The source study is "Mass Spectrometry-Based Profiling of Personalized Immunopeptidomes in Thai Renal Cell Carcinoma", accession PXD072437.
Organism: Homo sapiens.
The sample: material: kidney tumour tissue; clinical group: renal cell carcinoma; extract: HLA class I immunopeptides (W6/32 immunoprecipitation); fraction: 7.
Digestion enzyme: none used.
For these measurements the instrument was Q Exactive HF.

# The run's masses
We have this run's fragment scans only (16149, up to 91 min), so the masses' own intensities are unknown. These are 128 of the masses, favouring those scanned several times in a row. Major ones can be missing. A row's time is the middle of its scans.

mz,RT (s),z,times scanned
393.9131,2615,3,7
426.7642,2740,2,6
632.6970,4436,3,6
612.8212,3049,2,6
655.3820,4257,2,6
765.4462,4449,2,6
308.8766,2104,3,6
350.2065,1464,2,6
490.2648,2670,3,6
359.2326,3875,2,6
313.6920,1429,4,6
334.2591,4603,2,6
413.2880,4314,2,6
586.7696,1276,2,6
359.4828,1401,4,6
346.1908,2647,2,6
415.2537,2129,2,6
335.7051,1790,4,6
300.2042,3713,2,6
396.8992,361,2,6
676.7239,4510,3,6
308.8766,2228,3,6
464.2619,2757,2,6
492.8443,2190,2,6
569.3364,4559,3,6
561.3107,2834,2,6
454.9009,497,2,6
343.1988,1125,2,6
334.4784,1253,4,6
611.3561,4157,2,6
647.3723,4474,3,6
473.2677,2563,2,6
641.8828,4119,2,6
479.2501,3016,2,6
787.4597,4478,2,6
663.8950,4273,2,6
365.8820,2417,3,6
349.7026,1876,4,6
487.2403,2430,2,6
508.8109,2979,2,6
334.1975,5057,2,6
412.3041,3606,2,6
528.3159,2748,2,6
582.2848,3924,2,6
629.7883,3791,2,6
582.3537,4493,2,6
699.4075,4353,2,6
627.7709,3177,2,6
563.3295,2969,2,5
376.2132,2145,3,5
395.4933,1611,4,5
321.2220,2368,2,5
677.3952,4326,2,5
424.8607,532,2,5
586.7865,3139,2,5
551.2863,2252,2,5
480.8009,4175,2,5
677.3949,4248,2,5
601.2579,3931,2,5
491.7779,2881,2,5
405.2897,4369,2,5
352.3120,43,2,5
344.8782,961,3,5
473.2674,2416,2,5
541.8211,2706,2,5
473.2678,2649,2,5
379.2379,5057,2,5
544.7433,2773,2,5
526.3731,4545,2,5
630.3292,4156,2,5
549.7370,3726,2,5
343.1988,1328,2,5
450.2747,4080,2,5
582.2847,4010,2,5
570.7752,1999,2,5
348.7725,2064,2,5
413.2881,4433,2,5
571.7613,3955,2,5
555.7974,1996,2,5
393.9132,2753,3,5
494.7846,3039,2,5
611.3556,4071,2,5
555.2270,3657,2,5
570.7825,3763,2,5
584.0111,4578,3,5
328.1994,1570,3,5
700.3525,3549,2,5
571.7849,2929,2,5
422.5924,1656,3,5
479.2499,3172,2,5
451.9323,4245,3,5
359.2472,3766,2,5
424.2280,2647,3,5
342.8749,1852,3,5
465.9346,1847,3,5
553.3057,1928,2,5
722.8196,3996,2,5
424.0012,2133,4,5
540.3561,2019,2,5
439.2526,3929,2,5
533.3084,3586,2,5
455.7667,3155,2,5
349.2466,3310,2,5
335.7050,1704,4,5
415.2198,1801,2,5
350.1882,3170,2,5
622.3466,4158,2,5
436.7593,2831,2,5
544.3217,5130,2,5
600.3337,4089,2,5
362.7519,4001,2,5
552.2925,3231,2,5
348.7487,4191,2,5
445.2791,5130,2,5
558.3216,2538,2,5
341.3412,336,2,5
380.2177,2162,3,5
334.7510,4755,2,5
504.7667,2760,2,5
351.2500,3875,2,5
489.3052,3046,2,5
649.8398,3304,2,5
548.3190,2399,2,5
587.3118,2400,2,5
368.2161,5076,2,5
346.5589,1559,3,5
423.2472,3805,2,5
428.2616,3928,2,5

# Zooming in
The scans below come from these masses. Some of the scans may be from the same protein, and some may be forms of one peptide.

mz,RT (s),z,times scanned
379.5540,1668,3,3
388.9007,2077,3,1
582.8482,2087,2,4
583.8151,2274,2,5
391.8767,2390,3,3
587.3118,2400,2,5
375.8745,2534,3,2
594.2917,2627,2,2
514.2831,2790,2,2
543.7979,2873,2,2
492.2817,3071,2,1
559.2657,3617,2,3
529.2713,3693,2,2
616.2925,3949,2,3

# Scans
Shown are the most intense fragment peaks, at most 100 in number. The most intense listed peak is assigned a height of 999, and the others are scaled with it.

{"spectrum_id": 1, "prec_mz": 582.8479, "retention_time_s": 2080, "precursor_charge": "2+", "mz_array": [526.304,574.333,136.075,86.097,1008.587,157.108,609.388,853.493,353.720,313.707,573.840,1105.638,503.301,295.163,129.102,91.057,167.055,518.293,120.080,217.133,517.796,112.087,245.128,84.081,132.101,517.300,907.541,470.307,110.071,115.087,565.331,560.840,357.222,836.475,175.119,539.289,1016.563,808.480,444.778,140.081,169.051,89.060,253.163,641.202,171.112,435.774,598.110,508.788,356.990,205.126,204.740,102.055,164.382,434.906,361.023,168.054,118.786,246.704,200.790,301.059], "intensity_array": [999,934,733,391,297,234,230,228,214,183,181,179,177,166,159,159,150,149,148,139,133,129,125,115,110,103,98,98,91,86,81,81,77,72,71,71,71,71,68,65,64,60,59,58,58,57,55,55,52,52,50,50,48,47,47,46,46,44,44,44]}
Peak labels: 132.101 = y1; 295.163 = y2; 539.289 = y4; 808.480 = y6; 907.541 = y7; 1008.587 = y8; 357.222 = b3; 470.307 = b4; 313.707 = b5 2+; 435.774 = b7 2+; 517.300 = b8 2+; 609.388 = b5-NH3; 353.720 = b6-NH3 2+; 853.493 = b7-NH3; 1016.563 = b8-NH3; 508.788 = b8-NH3 2+; 573.840 = precursor-H2O 2+; 574.333 = precursor-NH3 2+; 217.133 = int(PF-CO); 245.128 = int(PF); 86.097 = imm(L/I); 112.087 = imm(R-NH3); 120.080 = imm(F); 136.075 = imm(Y)
Interpretation: RTVIRPFYL
How sure: 0.99
Lower-ranked matches: none
Source protein: Galectin-3-binding protein (LGALS3BP, Q08380)

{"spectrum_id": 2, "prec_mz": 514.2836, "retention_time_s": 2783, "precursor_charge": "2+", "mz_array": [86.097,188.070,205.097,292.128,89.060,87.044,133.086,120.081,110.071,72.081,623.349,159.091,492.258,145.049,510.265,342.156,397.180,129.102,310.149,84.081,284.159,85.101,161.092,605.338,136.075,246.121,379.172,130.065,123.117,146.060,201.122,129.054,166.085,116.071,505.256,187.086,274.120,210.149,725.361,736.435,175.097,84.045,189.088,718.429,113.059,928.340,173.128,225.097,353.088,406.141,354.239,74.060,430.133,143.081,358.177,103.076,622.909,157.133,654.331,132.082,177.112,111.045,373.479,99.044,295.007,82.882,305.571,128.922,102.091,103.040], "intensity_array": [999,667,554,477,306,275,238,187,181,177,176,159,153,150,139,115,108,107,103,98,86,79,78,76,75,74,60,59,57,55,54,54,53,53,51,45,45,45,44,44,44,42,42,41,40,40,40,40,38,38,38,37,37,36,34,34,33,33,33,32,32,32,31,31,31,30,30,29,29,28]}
Peak labels: 205.097 = y1; 292.128 = y2; 310.149 = b3; 397.180 = b4; 510.265 = b5; 623.349 = b6; 736.435 = b7; 187.086 = y1-H2O; 274.120 = y2-H2O; 379.172 = b4-H2O; 492.258 = b5-H2O; 605.338 = b6-H2O; 718.429 = b7-H2O; 74.060 = a1; 173.128 = int(SI-CO); 201.122 = int(SI); 225.097 = int(HS); 86.097 = imm(L/I); 110.071 = imm(H); 159.091 = imm(W)
Interpretation: TAHSILISW
How sure: 0.99
Lower-ranked matches: none
Source protein: Tyrosine-protein kinase Mer (MERTK, Q12866)

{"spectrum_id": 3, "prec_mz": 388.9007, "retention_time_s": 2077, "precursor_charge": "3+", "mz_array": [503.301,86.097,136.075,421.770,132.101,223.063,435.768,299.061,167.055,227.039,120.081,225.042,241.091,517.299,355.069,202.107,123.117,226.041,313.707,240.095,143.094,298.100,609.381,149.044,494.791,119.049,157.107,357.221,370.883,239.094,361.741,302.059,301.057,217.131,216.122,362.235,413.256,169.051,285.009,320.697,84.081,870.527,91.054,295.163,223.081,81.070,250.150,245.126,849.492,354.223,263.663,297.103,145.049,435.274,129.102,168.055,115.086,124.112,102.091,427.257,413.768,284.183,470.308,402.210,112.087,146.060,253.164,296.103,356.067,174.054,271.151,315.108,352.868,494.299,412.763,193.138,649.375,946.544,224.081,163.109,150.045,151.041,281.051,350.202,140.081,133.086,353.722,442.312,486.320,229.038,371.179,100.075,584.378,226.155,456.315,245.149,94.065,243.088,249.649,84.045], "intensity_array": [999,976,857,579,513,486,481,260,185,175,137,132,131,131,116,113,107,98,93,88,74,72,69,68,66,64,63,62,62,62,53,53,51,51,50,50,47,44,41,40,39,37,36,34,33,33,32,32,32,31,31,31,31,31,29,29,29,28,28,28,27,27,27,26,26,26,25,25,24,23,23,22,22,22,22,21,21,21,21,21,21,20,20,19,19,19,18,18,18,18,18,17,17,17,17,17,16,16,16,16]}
The same neutral mass as scan 1, in a different charge state and at about the same time. Recurring here: that scan's b3, b4, b5 2+, b7 2+, b8 2+, y1 and y2.
Peak labels: 132.101 = y1; 295.163 = y2; 357.221 = b3; 470.308 = b4; 313.707 = b5 2+; 362.235 = b6 2+; 870.527 = b7; 435.768 = b7 2+; 517.299 = b8 2+; 609.381 = b5-NH3; 353.722 = b6-NH3 2+; 427.257 = b7-NH3 2+; 442.312 = a4; 86.097 = imm(L/I); 112.087 = imm(R-NH3); 120.081 = imm(F); 136.075 = imm(Y)
Interpretation: RTVIRPFYL
How sure: 0.99
Lower-ranked matches: none
Source protein: Galectin-3-binding protein (LGALS3BP, Q08380)

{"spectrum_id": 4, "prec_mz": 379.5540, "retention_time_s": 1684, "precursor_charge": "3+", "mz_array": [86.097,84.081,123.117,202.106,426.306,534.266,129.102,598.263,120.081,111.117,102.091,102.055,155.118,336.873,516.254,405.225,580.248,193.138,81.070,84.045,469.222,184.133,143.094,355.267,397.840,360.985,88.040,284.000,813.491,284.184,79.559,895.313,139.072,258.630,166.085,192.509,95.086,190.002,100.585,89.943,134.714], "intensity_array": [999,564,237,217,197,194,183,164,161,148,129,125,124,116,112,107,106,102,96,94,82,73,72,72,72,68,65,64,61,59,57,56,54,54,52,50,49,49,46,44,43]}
Peak labels: 166.085 = y1; 469.222 = y3; 598.263 = y4; 355.267 = b3; 426.306 = b4; 405.225 = y3-CH4SO; 534.266 = y4-CH4SO; 580.248 = y4-H2O; 84.045 = imm(E-H2O); 84.081 = imm(K-NH3); 86.097 = imm(L/I); 102.055 = imm(E); 120.081 = imm(F)
Interpretation: KILAIEM(+15.99)RF
How sure: 0.99
Lower-ranked matches: none
Source protein: E3 ubiquitin-protein ligase RNF213 (RNF213, Q63HN8)

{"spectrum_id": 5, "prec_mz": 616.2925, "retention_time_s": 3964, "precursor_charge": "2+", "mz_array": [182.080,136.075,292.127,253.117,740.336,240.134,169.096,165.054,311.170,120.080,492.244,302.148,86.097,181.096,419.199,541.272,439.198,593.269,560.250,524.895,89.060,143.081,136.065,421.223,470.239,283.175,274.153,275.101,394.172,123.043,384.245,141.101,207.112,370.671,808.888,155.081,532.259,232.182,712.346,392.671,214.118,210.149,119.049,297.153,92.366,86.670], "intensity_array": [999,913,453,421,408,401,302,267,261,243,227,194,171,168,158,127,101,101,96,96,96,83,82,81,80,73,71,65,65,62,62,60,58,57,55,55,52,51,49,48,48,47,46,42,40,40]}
Peak labels: 182.080 = y1; 253.117 = y2; 492.244 = y5; 292.127 = b2; 439.198 = b3; 593.269 = b5; 740.336 = b6; 275.101 = b2-NH3; 712.346 = a6; 141.101 = int(PA-CO); 143.081 = int(AA); 155.081 = int(PG); 169.096 = int(PA); 214.118 = int(AAA); 240.134 = int(PAA); 302.148 = int(FPG); 311.170 = int(PAAA); 470.239 = int(PGFPA); 541.272 = int(PGFPAA); 120.080 = imm(F); 136.075 = imm(Y)
Interpretation: YQFPGFPAAAY
How sure: 0.99
Lower-ranked matches: none
Source protein: RNA-binding protein Musashi homolog 2 (MSI2, Q96DH6)

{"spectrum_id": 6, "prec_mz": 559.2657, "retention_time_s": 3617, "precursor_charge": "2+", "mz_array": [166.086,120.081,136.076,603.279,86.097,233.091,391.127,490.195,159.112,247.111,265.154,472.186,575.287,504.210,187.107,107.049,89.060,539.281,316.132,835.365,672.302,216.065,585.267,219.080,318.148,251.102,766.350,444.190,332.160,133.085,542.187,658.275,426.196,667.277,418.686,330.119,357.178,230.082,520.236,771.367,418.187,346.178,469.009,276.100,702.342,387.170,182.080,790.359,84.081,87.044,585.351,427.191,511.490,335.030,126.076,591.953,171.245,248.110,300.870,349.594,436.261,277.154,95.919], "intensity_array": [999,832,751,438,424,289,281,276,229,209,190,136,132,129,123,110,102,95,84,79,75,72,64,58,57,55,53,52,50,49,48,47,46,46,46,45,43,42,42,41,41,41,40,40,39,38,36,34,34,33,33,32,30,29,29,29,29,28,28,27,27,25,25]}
Peak labels: 166.086 = y1; 265.154 = y2; 247.111 = b2; 318.148 = b3; 490.195 = b5; 603.279 = b6; 766.350 = b7; 426.196 = b5-CH4SO; 472.186 = b5-H2O; 539.281 = b6-CH4SO; 585.267 = b6-H2O; 702.342 = b7-CH4SO; 835.365 = b8-H2O; 575.287 = a6; 159.112 = int(SV-CO); 187.107 = int(SV); 219.080 = int(M(+15.99)A); 233.091 = int(YS-H2O); 251.102 = int(YS); 276.100 = int(M(+15.99)AG); 277.154 = int(IY); 357.178 = int(AGDI); 391.127 = int(M(+15.99)AGD); 86.097 = imm(L/I); 120.081 = imm(F); 136.076 = imm(Y)
Interpretation: VM(+15.99)AGDIYSVF
How sure: 0.99
Lower-ranked matches: none
Source protein: Perilipin-2 (PLIN2, Q99541)

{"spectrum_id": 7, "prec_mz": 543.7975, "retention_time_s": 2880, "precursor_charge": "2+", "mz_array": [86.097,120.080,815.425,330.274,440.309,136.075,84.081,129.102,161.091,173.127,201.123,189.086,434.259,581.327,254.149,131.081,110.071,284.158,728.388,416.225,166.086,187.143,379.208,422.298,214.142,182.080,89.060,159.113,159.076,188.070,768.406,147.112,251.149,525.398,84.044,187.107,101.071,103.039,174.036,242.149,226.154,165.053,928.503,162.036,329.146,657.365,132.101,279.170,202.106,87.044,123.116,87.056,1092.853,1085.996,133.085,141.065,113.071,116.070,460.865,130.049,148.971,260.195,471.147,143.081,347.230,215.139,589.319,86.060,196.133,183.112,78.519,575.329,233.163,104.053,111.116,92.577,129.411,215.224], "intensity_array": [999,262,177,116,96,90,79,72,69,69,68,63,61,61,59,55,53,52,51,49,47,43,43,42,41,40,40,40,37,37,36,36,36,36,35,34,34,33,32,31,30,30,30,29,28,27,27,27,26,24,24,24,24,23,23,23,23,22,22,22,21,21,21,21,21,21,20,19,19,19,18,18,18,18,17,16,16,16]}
Peak labels: 147.112 = y1; 260.195 = y2; 347.230 = y3; 434.259 = y4; 581.327 = y5; 728.388 = y6; 815.425 = y7; 928.503 = y8; 159.076 = b2; 129.102 = y1-H2O; 141.065 = b2-H2O; 254.149 = b3-H2O; 131.081 = a2; 173.127 = int(IS-CO); 183.112 = int(IS-H2O); 187.143 = int(TI-CO); 201.123 = int(IS); 215.139 = int(TI); 84.081 = imm(K-NH3); 86.097 = imm(L/I); 120.080 = imm(F)
Interpretation: GTISFFSSLK
How sure: 0.99
Lower-ranked matches: none
Source protein: Transmembrane 9 superfamily member 1 (TM9SF1, O15321)

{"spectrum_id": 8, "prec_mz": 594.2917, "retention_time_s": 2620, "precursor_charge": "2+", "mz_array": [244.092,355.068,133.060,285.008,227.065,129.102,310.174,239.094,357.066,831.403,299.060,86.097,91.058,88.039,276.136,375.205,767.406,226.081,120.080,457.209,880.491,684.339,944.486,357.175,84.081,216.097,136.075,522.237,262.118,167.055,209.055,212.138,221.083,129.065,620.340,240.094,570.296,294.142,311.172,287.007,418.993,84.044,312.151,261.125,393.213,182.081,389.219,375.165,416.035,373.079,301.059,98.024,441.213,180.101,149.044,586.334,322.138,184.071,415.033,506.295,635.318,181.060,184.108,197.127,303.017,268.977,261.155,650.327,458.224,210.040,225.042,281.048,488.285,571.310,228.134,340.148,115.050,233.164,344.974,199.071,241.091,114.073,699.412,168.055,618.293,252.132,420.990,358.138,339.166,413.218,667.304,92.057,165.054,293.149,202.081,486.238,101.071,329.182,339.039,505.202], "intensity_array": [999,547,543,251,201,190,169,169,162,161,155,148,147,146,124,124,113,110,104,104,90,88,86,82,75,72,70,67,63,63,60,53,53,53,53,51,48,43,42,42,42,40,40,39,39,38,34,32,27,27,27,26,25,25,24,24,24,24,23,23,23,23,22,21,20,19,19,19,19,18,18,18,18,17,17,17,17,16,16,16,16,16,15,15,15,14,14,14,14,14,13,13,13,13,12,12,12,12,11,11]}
Peak labels: 182.081 = y1; 310.174 = y2; 457.209 = y3; 570.296 = y4; 684.339 = y5; 831.403 = y6; 944.486 = y7; 244.092 = b2; 357.175 = b3; 293.149 = y2-NH3; 393.213 = y3-CH4SO; 506.295 = y4-CH4SO; 620.340 = y5-CH4SO; 667.304 = y5-NH3; 767.406 = y6-CH4SO; 880.491 = y7-CH4SO; 226.081 = b2-H2O; 227.065 = b2-NH3; 339.166 = b3-H2O; 340.148 = b3-NH3; 486.238 = b4-H2O; 88.039 = a1; 216.097 = a2; 329.182 = a3; 375.165 = int(NLM(+15.99)); 389.219 = int(QIF); 488.285 = int(IFNL); 522.237 = int(FNLM(+15.99)); 84.044 = imm(Q-NH3); 84.081 = imm(K-NH3); 86.097 = imm(L/I); 101.071 = imm(Q); 120.080 = imm(F); 136.075 = imm(Y)
Interpretation: DQIFNLM(+15.99)KY
How sure: 0.99
Lower-ranked matches: none
Source protein: Regulator of G-protein signaling 10 (RGS10, O43665)

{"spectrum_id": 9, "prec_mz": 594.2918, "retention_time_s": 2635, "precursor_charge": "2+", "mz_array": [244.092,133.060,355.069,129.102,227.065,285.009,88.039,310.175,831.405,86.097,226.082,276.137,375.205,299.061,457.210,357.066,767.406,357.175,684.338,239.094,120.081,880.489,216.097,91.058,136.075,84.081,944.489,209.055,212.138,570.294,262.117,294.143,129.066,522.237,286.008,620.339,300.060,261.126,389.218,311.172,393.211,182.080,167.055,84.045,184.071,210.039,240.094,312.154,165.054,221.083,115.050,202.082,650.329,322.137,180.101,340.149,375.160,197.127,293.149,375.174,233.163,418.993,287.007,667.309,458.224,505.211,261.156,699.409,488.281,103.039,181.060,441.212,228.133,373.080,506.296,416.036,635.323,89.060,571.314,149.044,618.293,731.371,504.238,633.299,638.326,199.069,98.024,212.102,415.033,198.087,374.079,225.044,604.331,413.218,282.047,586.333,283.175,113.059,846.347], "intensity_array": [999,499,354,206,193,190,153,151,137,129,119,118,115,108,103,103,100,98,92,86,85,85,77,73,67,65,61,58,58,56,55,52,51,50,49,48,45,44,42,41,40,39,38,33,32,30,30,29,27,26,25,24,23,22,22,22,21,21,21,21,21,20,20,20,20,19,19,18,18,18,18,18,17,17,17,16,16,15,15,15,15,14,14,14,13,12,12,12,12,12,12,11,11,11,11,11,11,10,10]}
Same precursor as scan 8 and at about the same time. Shared peaks include scan 8's b3, y1, y2, y3, y4, y5, y6 and y7.
Peak labels: 182.080 = y1; 310.175 = y2; 457.210 = y3; 570.294 = y4; 684.338 = y5; 831.405 = y6; 944.489 = y7; 244.092 = b2; 357.175 = b3; 618.293 = b5; 731.371 = b6; 293.149 = y2-NH3; 393.211 = y3-CH4SO; 506.296 = y4-CH4SO; 620.339 = y5-CH4SO; 667.309 = y5-NH3; 767.406 = y6-CH4SO; 880.489 = y7-CH4SO; 226.082 = b2-H2O; 227.065 = b2-NH3; 340.149 = b3-NH3; 88.039 = a1; 216.097 = a2; 228.133 = int(NL); 261.126 = int(LM(+15.99)); 262.117 = int(FN); 276.137 = int(M(+15.99)K); 389.218 = int(QIF); 522.237 = int(FNLM(+15.99)); 84.045 = imm(Q-NH3); 84.081 = imm(K-NH3); 86.097 = imm(L/I); 120.081 = imm(F); 136.075 = imm(Y)
Interpretation: DQIFNLM(+15.99)KY
How sure: 0.99
Lower-ranked matches: none
Source protein: Regulator of G-protein signaling 10 (RGS10, O43665)

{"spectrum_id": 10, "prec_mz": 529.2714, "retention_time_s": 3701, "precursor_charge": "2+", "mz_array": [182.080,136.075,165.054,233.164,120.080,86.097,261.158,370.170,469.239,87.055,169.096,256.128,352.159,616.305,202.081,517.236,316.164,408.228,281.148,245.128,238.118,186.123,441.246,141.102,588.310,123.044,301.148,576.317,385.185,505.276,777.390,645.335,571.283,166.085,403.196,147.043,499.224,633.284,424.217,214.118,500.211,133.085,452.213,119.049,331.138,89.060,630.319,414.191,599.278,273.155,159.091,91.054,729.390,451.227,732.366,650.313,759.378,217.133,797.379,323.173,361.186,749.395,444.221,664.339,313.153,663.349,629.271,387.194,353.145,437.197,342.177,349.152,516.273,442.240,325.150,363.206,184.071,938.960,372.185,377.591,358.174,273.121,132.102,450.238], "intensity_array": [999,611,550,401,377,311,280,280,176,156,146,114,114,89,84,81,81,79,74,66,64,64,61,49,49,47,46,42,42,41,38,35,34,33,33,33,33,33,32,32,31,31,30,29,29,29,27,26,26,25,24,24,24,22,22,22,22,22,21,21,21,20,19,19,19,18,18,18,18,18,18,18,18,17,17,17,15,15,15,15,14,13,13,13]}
Peak labels: 182.080 = y1; 281.148 = y2; 650.313 = y6; 797.379 = y7; 261.158 = b2; 408.228 = b3; 505.276 = b4; 576.317 = b5; 663.349 = b6; 777.390 = b7; 633.284 = y6-NH3; 645.335 = b6-H2O; 759.378 = b7-H2O; 233.164 = a2; 749.395 = a7; 141.102 = int(PA-CO); 169.096 = int(PA); 184.071 = int(SN-H2O); 186.123 = int(NV-CO); 202.081 = int(SN); 214.118 = int(NV); 217.133 = int(FP-CO); 238.118 = int(PAS-H2O); 245.128 = int(FP); 256.128 = int(PAS); 301.148 = int(SNV); 316.164 = int(FPA); 370.170 = int(PASN); 372.185 = int(ASNV); 403.196 = int(FPAS); 469.239 = int(PASNV); 86.097 = imm(L/I); 87.055 = imm(N); 120.080 = imm(F); 136.075 = imm(Y)
Interpretation: FIFPASNVY
How sure: 0.99
Lower-ranked matches: none
Source protein: Ubiquitin carboxyl-terminal hydrolase 9X (USP9X, Q93008)

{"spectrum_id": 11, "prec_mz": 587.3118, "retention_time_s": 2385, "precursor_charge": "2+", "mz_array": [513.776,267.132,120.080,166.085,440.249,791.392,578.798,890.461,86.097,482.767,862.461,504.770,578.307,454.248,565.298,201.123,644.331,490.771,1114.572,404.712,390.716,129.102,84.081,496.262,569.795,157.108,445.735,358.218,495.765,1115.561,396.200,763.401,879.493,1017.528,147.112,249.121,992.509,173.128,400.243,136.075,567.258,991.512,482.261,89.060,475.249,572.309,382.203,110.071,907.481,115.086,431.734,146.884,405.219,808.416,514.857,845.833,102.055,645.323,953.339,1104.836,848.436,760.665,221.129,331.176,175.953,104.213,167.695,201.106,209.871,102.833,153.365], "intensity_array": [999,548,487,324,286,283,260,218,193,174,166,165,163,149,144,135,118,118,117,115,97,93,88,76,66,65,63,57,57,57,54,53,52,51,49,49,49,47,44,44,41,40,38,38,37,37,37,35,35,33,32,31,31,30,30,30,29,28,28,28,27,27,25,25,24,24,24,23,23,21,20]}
Peak labels: 166.085 = y1; 267.132 = y2; 400.243 = b3; 331.176 = b6 2+; 808.416 = b7; 404.712 = b7 2+; 907.481 = b8; 454.248 = b8 2+; 504.770 = b9 2+; 249.121 = y2-H2O; 644.331 = b6-NH3; 791.392 = b7-NH3; 396.200 = b7-NH3 2+; 890.461 = b8-NH3; 445.735 = b8-NH3 2+; 991.512 = b9-NH3; 495.765 = b9-H2O 2+; 496.262 = b9-NH3 2+; 879.493 = a8; 578.307 = precursor-H2O 2+; 578.798 = precursor-NH3 2+; 173.128 = int(VT-CO); 201.123 = int(VT); 120.080 = imm(F); 992.509 = b9-NH3 M+1
Interpretation: RSRGFGFVTF
How sure: 0.99
Lower-ranked matches: none
Source protein: RNA-binding protein Musashi homolog 2 (MSI2, Q96DH6) (or a close relative)

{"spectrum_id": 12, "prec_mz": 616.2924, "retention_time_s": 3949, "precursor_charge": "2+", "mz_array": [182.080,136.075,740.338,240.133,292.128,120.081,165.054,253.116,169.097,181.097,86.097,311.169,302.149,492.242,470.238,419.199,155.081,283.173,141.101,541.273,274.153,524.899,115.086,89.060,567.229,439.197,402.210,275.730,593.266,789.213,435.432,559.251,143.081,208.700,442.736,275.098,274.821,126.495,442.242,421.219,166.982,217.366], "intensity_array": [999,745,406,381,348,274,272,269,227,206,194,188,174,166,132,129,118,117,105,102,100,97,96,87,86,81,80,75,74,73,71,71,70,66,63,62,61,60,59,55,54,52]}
Same precursor as scan 5 and at about the same time. Recurring here: that scan's b2, b3, b5, b6, y1, y2 and y5.
Peak labels: 182.080 = y1; 253.116 = y2; 492.242 = y5; 292.128 = b2; 439.197 = b3; 593.266 = b5; 740.338 = b6; 275.098 = b2-NH3; 115.086 = int(AA-CO); 141.101 = int(PA-CO); 143.081 = int(AA); 155.081 = int(PG); 169.097 = int(PA); 240.133 = int(PAA); 302.149 = int(FPG); 311.169 = int(PAAA); 470.238 = int(PGFPA); 541.273 = int(PGFPAA); 120.081 = imm(F); 136.075 = imm(Y)
Interpretation: YQFPGFPAAAY
How sure: 0.99
Lower-ranked matches: none
Source protein: RNA-binding protein Musashi homolog 2 (MSI2, Q96DH6)

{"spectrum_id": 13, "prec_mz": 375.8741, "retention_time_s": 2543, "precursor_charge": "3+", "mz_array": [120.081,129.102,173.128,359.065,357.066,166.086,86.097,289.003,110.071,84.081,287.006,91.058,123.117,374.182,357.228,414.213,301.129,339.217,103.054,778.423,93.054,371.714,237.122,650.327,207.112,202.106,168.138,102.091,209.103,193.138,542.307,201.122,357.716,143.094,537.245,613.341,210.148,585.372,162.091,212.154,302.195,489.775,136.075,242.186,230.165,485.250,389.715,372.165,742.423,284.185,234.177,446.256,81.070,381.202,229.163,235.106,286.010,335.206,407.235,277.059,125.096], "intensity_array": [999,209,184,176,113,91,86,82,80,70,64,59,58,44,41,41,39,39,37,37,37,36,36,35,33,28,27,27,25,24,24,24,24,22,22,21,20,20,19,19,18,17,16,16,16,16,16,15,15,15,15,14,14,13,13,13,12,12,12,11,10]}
Peak labels: 166.086 = y1; 237.122 = y2; 374.182 = y3; 537.245 = y4; 650.327 = y5; 778.423 = y6; 389.715 = y6 2+; 446.256 = y7 2+; 489.775 = y8 2+; 235.106 = b2; 381.202 = y6-NH3 2+; 207.112 = a2; 173.128 = int(SL-CO); 201.122 = int(SL); 209.103 = int(HA); 242.186 = int(LK); 301.129 = int(YH); 372.165 = int(YHA); 414.213 = int(LYH); 485.250 = int(LYHA); 542.307 = int(KLYH); 84.081 = imm(K-NH3); 86.097 = imm(L/I); 110.071 = imm(H); 120.081 = imm(F); 136.075 = imm(Y)
Interpretation: FSLKLYHAF
How sure: 0.99
Lower-ranked matches: none
Source protein: Plasma protease C1 inhibitor (SERPING1, P05155)

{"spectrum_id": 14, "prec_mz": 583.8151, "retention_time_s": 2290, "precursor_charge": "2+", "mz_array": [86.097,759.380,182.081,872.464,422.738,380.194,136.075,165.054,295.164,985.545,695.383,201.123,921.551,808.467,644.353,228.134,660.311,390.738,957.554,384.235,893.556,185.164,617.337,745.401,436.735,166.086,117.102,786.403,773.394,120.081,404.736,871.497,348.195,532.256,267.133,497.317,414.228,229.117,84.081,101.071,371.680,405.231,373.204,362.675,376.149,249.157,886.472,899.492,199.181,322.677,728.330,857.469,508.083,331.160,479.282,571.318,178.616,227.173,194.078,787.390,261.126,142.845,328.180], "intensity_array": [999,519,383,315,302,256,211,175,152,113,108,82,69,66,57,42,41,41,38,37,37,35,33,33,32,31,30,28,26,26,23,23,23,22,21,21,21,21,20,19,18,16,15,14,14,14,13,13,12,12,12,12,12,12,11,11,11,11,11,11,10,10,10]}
Peak labels: 182.081 = y1; 295.164 = y2; 228.134 = b2; 384.235 = b3; 497.317 = b4; 644.353 = b5; 322.677 = b5 2+; 759.380 = b6; 380.194 = b6 2+; 872.464 = b7; 436.735 = b7 2+; 985.545 = b8; 695.383 = b6-CH4SO; 371.680 = b6-NH3 2+; 808.467 = b7-CH4SO; 921.551 = b8-CH4SO; 957.554 = a8; 199.181 = int(IL-CO); 201.123 = int(DI-CO); 227.173 = int(IL); 229.117 = int(DI); 261.126 = int(LM(+15.99)); 532.256 = int(RLM(+15.99)D); 86.097 = imm(L/I); 101.071 = imm(Q); 136.075 = imm(Y)
Interpretation: VQRLM(+15.99)DILY
How sure: 0.99
Lower-ranked matches: none
Source protein: Microtubule-associated protein RP/EB family member 2 (MAPRE2, Q15555)

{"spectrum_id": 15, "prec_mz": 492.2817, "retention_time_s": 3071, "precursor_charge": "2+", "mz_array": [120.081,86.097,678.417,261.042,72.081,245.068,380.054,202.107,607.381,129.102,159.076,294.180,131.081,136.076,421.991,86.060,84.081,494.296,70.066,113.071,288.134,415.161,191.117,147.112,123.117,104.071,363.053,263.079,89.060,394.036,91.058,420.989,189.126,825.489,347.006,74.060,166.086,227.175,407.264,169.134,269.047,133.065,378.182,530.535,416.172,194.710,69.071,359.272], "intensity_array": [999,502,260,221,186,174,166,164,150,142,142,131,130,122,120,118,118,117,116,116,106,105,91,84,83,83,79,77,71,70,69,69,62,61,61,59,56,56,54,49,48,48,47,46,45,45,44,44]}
Peak labels: 147.112 = y1; 294.180 = y2; 407.264 = y3; 494.296 = y4; 607.381 = y5; 678.417 = y6; 825.489 = y7; 159.076 = b2; 129.102 = y1-H2O; 288.134 = b3-H2O; 131.081 = a2; 74.060 = imm(T); 84.081 = imm(K-NH3); 86.097 = imm(L/I); 120.081 = imm(F)
Interpretation: GTFAISLFK
How sure: 0.99
Lower-ranked matches: none
Source protein: Serpin B8 (SERPINB8, P50452)

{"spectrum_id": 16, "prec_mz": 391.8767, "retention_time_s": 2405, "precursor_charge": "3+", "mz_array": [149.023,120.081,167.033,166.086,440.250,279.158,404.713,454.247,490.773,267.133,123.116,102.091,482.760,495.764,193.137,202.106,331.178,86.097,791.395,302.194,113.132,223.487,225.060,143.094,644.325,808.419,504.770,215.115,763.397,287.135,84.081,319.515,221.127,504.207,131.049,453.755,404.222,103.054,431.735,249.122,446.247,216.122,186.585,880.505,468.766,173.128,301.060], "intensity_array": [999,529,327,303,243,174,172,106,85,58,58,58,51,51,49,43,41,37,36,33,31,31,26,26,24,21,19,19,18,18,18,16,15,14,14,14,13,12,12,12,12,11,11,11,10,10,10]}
Same neutral mass as scan 11, in a different charge state and at about the same time. Recurring here: that scan's b6 2+, b7, b7 2+, b8 2+, b9 2+, y1 and y2.
Peak labels: 166.086 = y1; 267.133 = y2; 331.178 = b6 2+; 808.419 = b7; 404.713 = b7 2+; 454.247 = b8 2+; 504.770 = b9 2+; 249.122 = y2-H2O; 644.325 = b6-NH3; 791.395 = b7-NH3; 495.764 = b9-H2O 2+; 120.081 = imm(F)
Interpretation: RSRGFGFVTF
How sure: 0.90
Lower-ranked matches: none
Source protein: RNA-binding protein Musashi homolog 2 (MSI2, Q96DH6) (or a close relative)

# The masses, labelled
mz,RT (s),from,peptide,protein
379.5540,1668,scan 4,KILAIEM(+15.99)RF,RNF213
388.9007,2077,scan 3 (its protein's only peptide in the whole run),RTVIRPFYL,LGALS3BP (rests on one peptide)
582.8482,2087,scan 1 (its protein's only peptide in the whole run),RTVIRPFYL,LGALS3BP (rests on one peptide)
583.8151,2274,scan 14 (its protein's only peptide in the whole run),VQRLM(+15.99)DILY,MAPRE2 (rests on one peptide)
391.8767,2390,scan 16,RSRGFGFVTF,MSI2 (or a close relative)
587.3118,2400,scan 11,RSRGFGFVTF,MSI2 (or a close relative)
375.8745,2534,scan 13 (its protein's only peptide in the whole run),FSLKLYHAF,SERPING1 (rests on one peptide)
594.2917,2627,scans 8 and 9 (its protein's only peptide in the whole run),DQIFNLM(+15.99)KY,RGS10 (rests on one peptide)
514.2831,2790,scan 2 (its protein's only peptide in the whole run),TAHSILISW,MERTK (rests on one peptide)
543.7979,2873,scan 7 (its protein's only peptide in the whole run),GTISFFSSLK,TM9SF1 (rests on one peptide)
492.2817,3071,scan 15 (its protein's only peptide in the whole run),GTFAISLFK,SERPINB8 (rests on one peptide)
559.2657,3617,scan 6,VM(+15.99)AGDIYSVF,PLIN2
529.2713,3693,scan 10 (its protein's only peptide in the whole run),FIFPASNVY,USP9X (rests on one peptide)
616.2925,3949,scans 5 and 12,YQFPGFPAAAY,MSI2

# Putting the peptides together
- Scans 5, 11, 12 and 16: 2 peptides of RNA-binding protein Musashi homolog 2 (MSI2, Q96DH6). These scans cover residues 60-69 and 239-249 of its 328 residues. 1 of the peptides could also come from a close relative.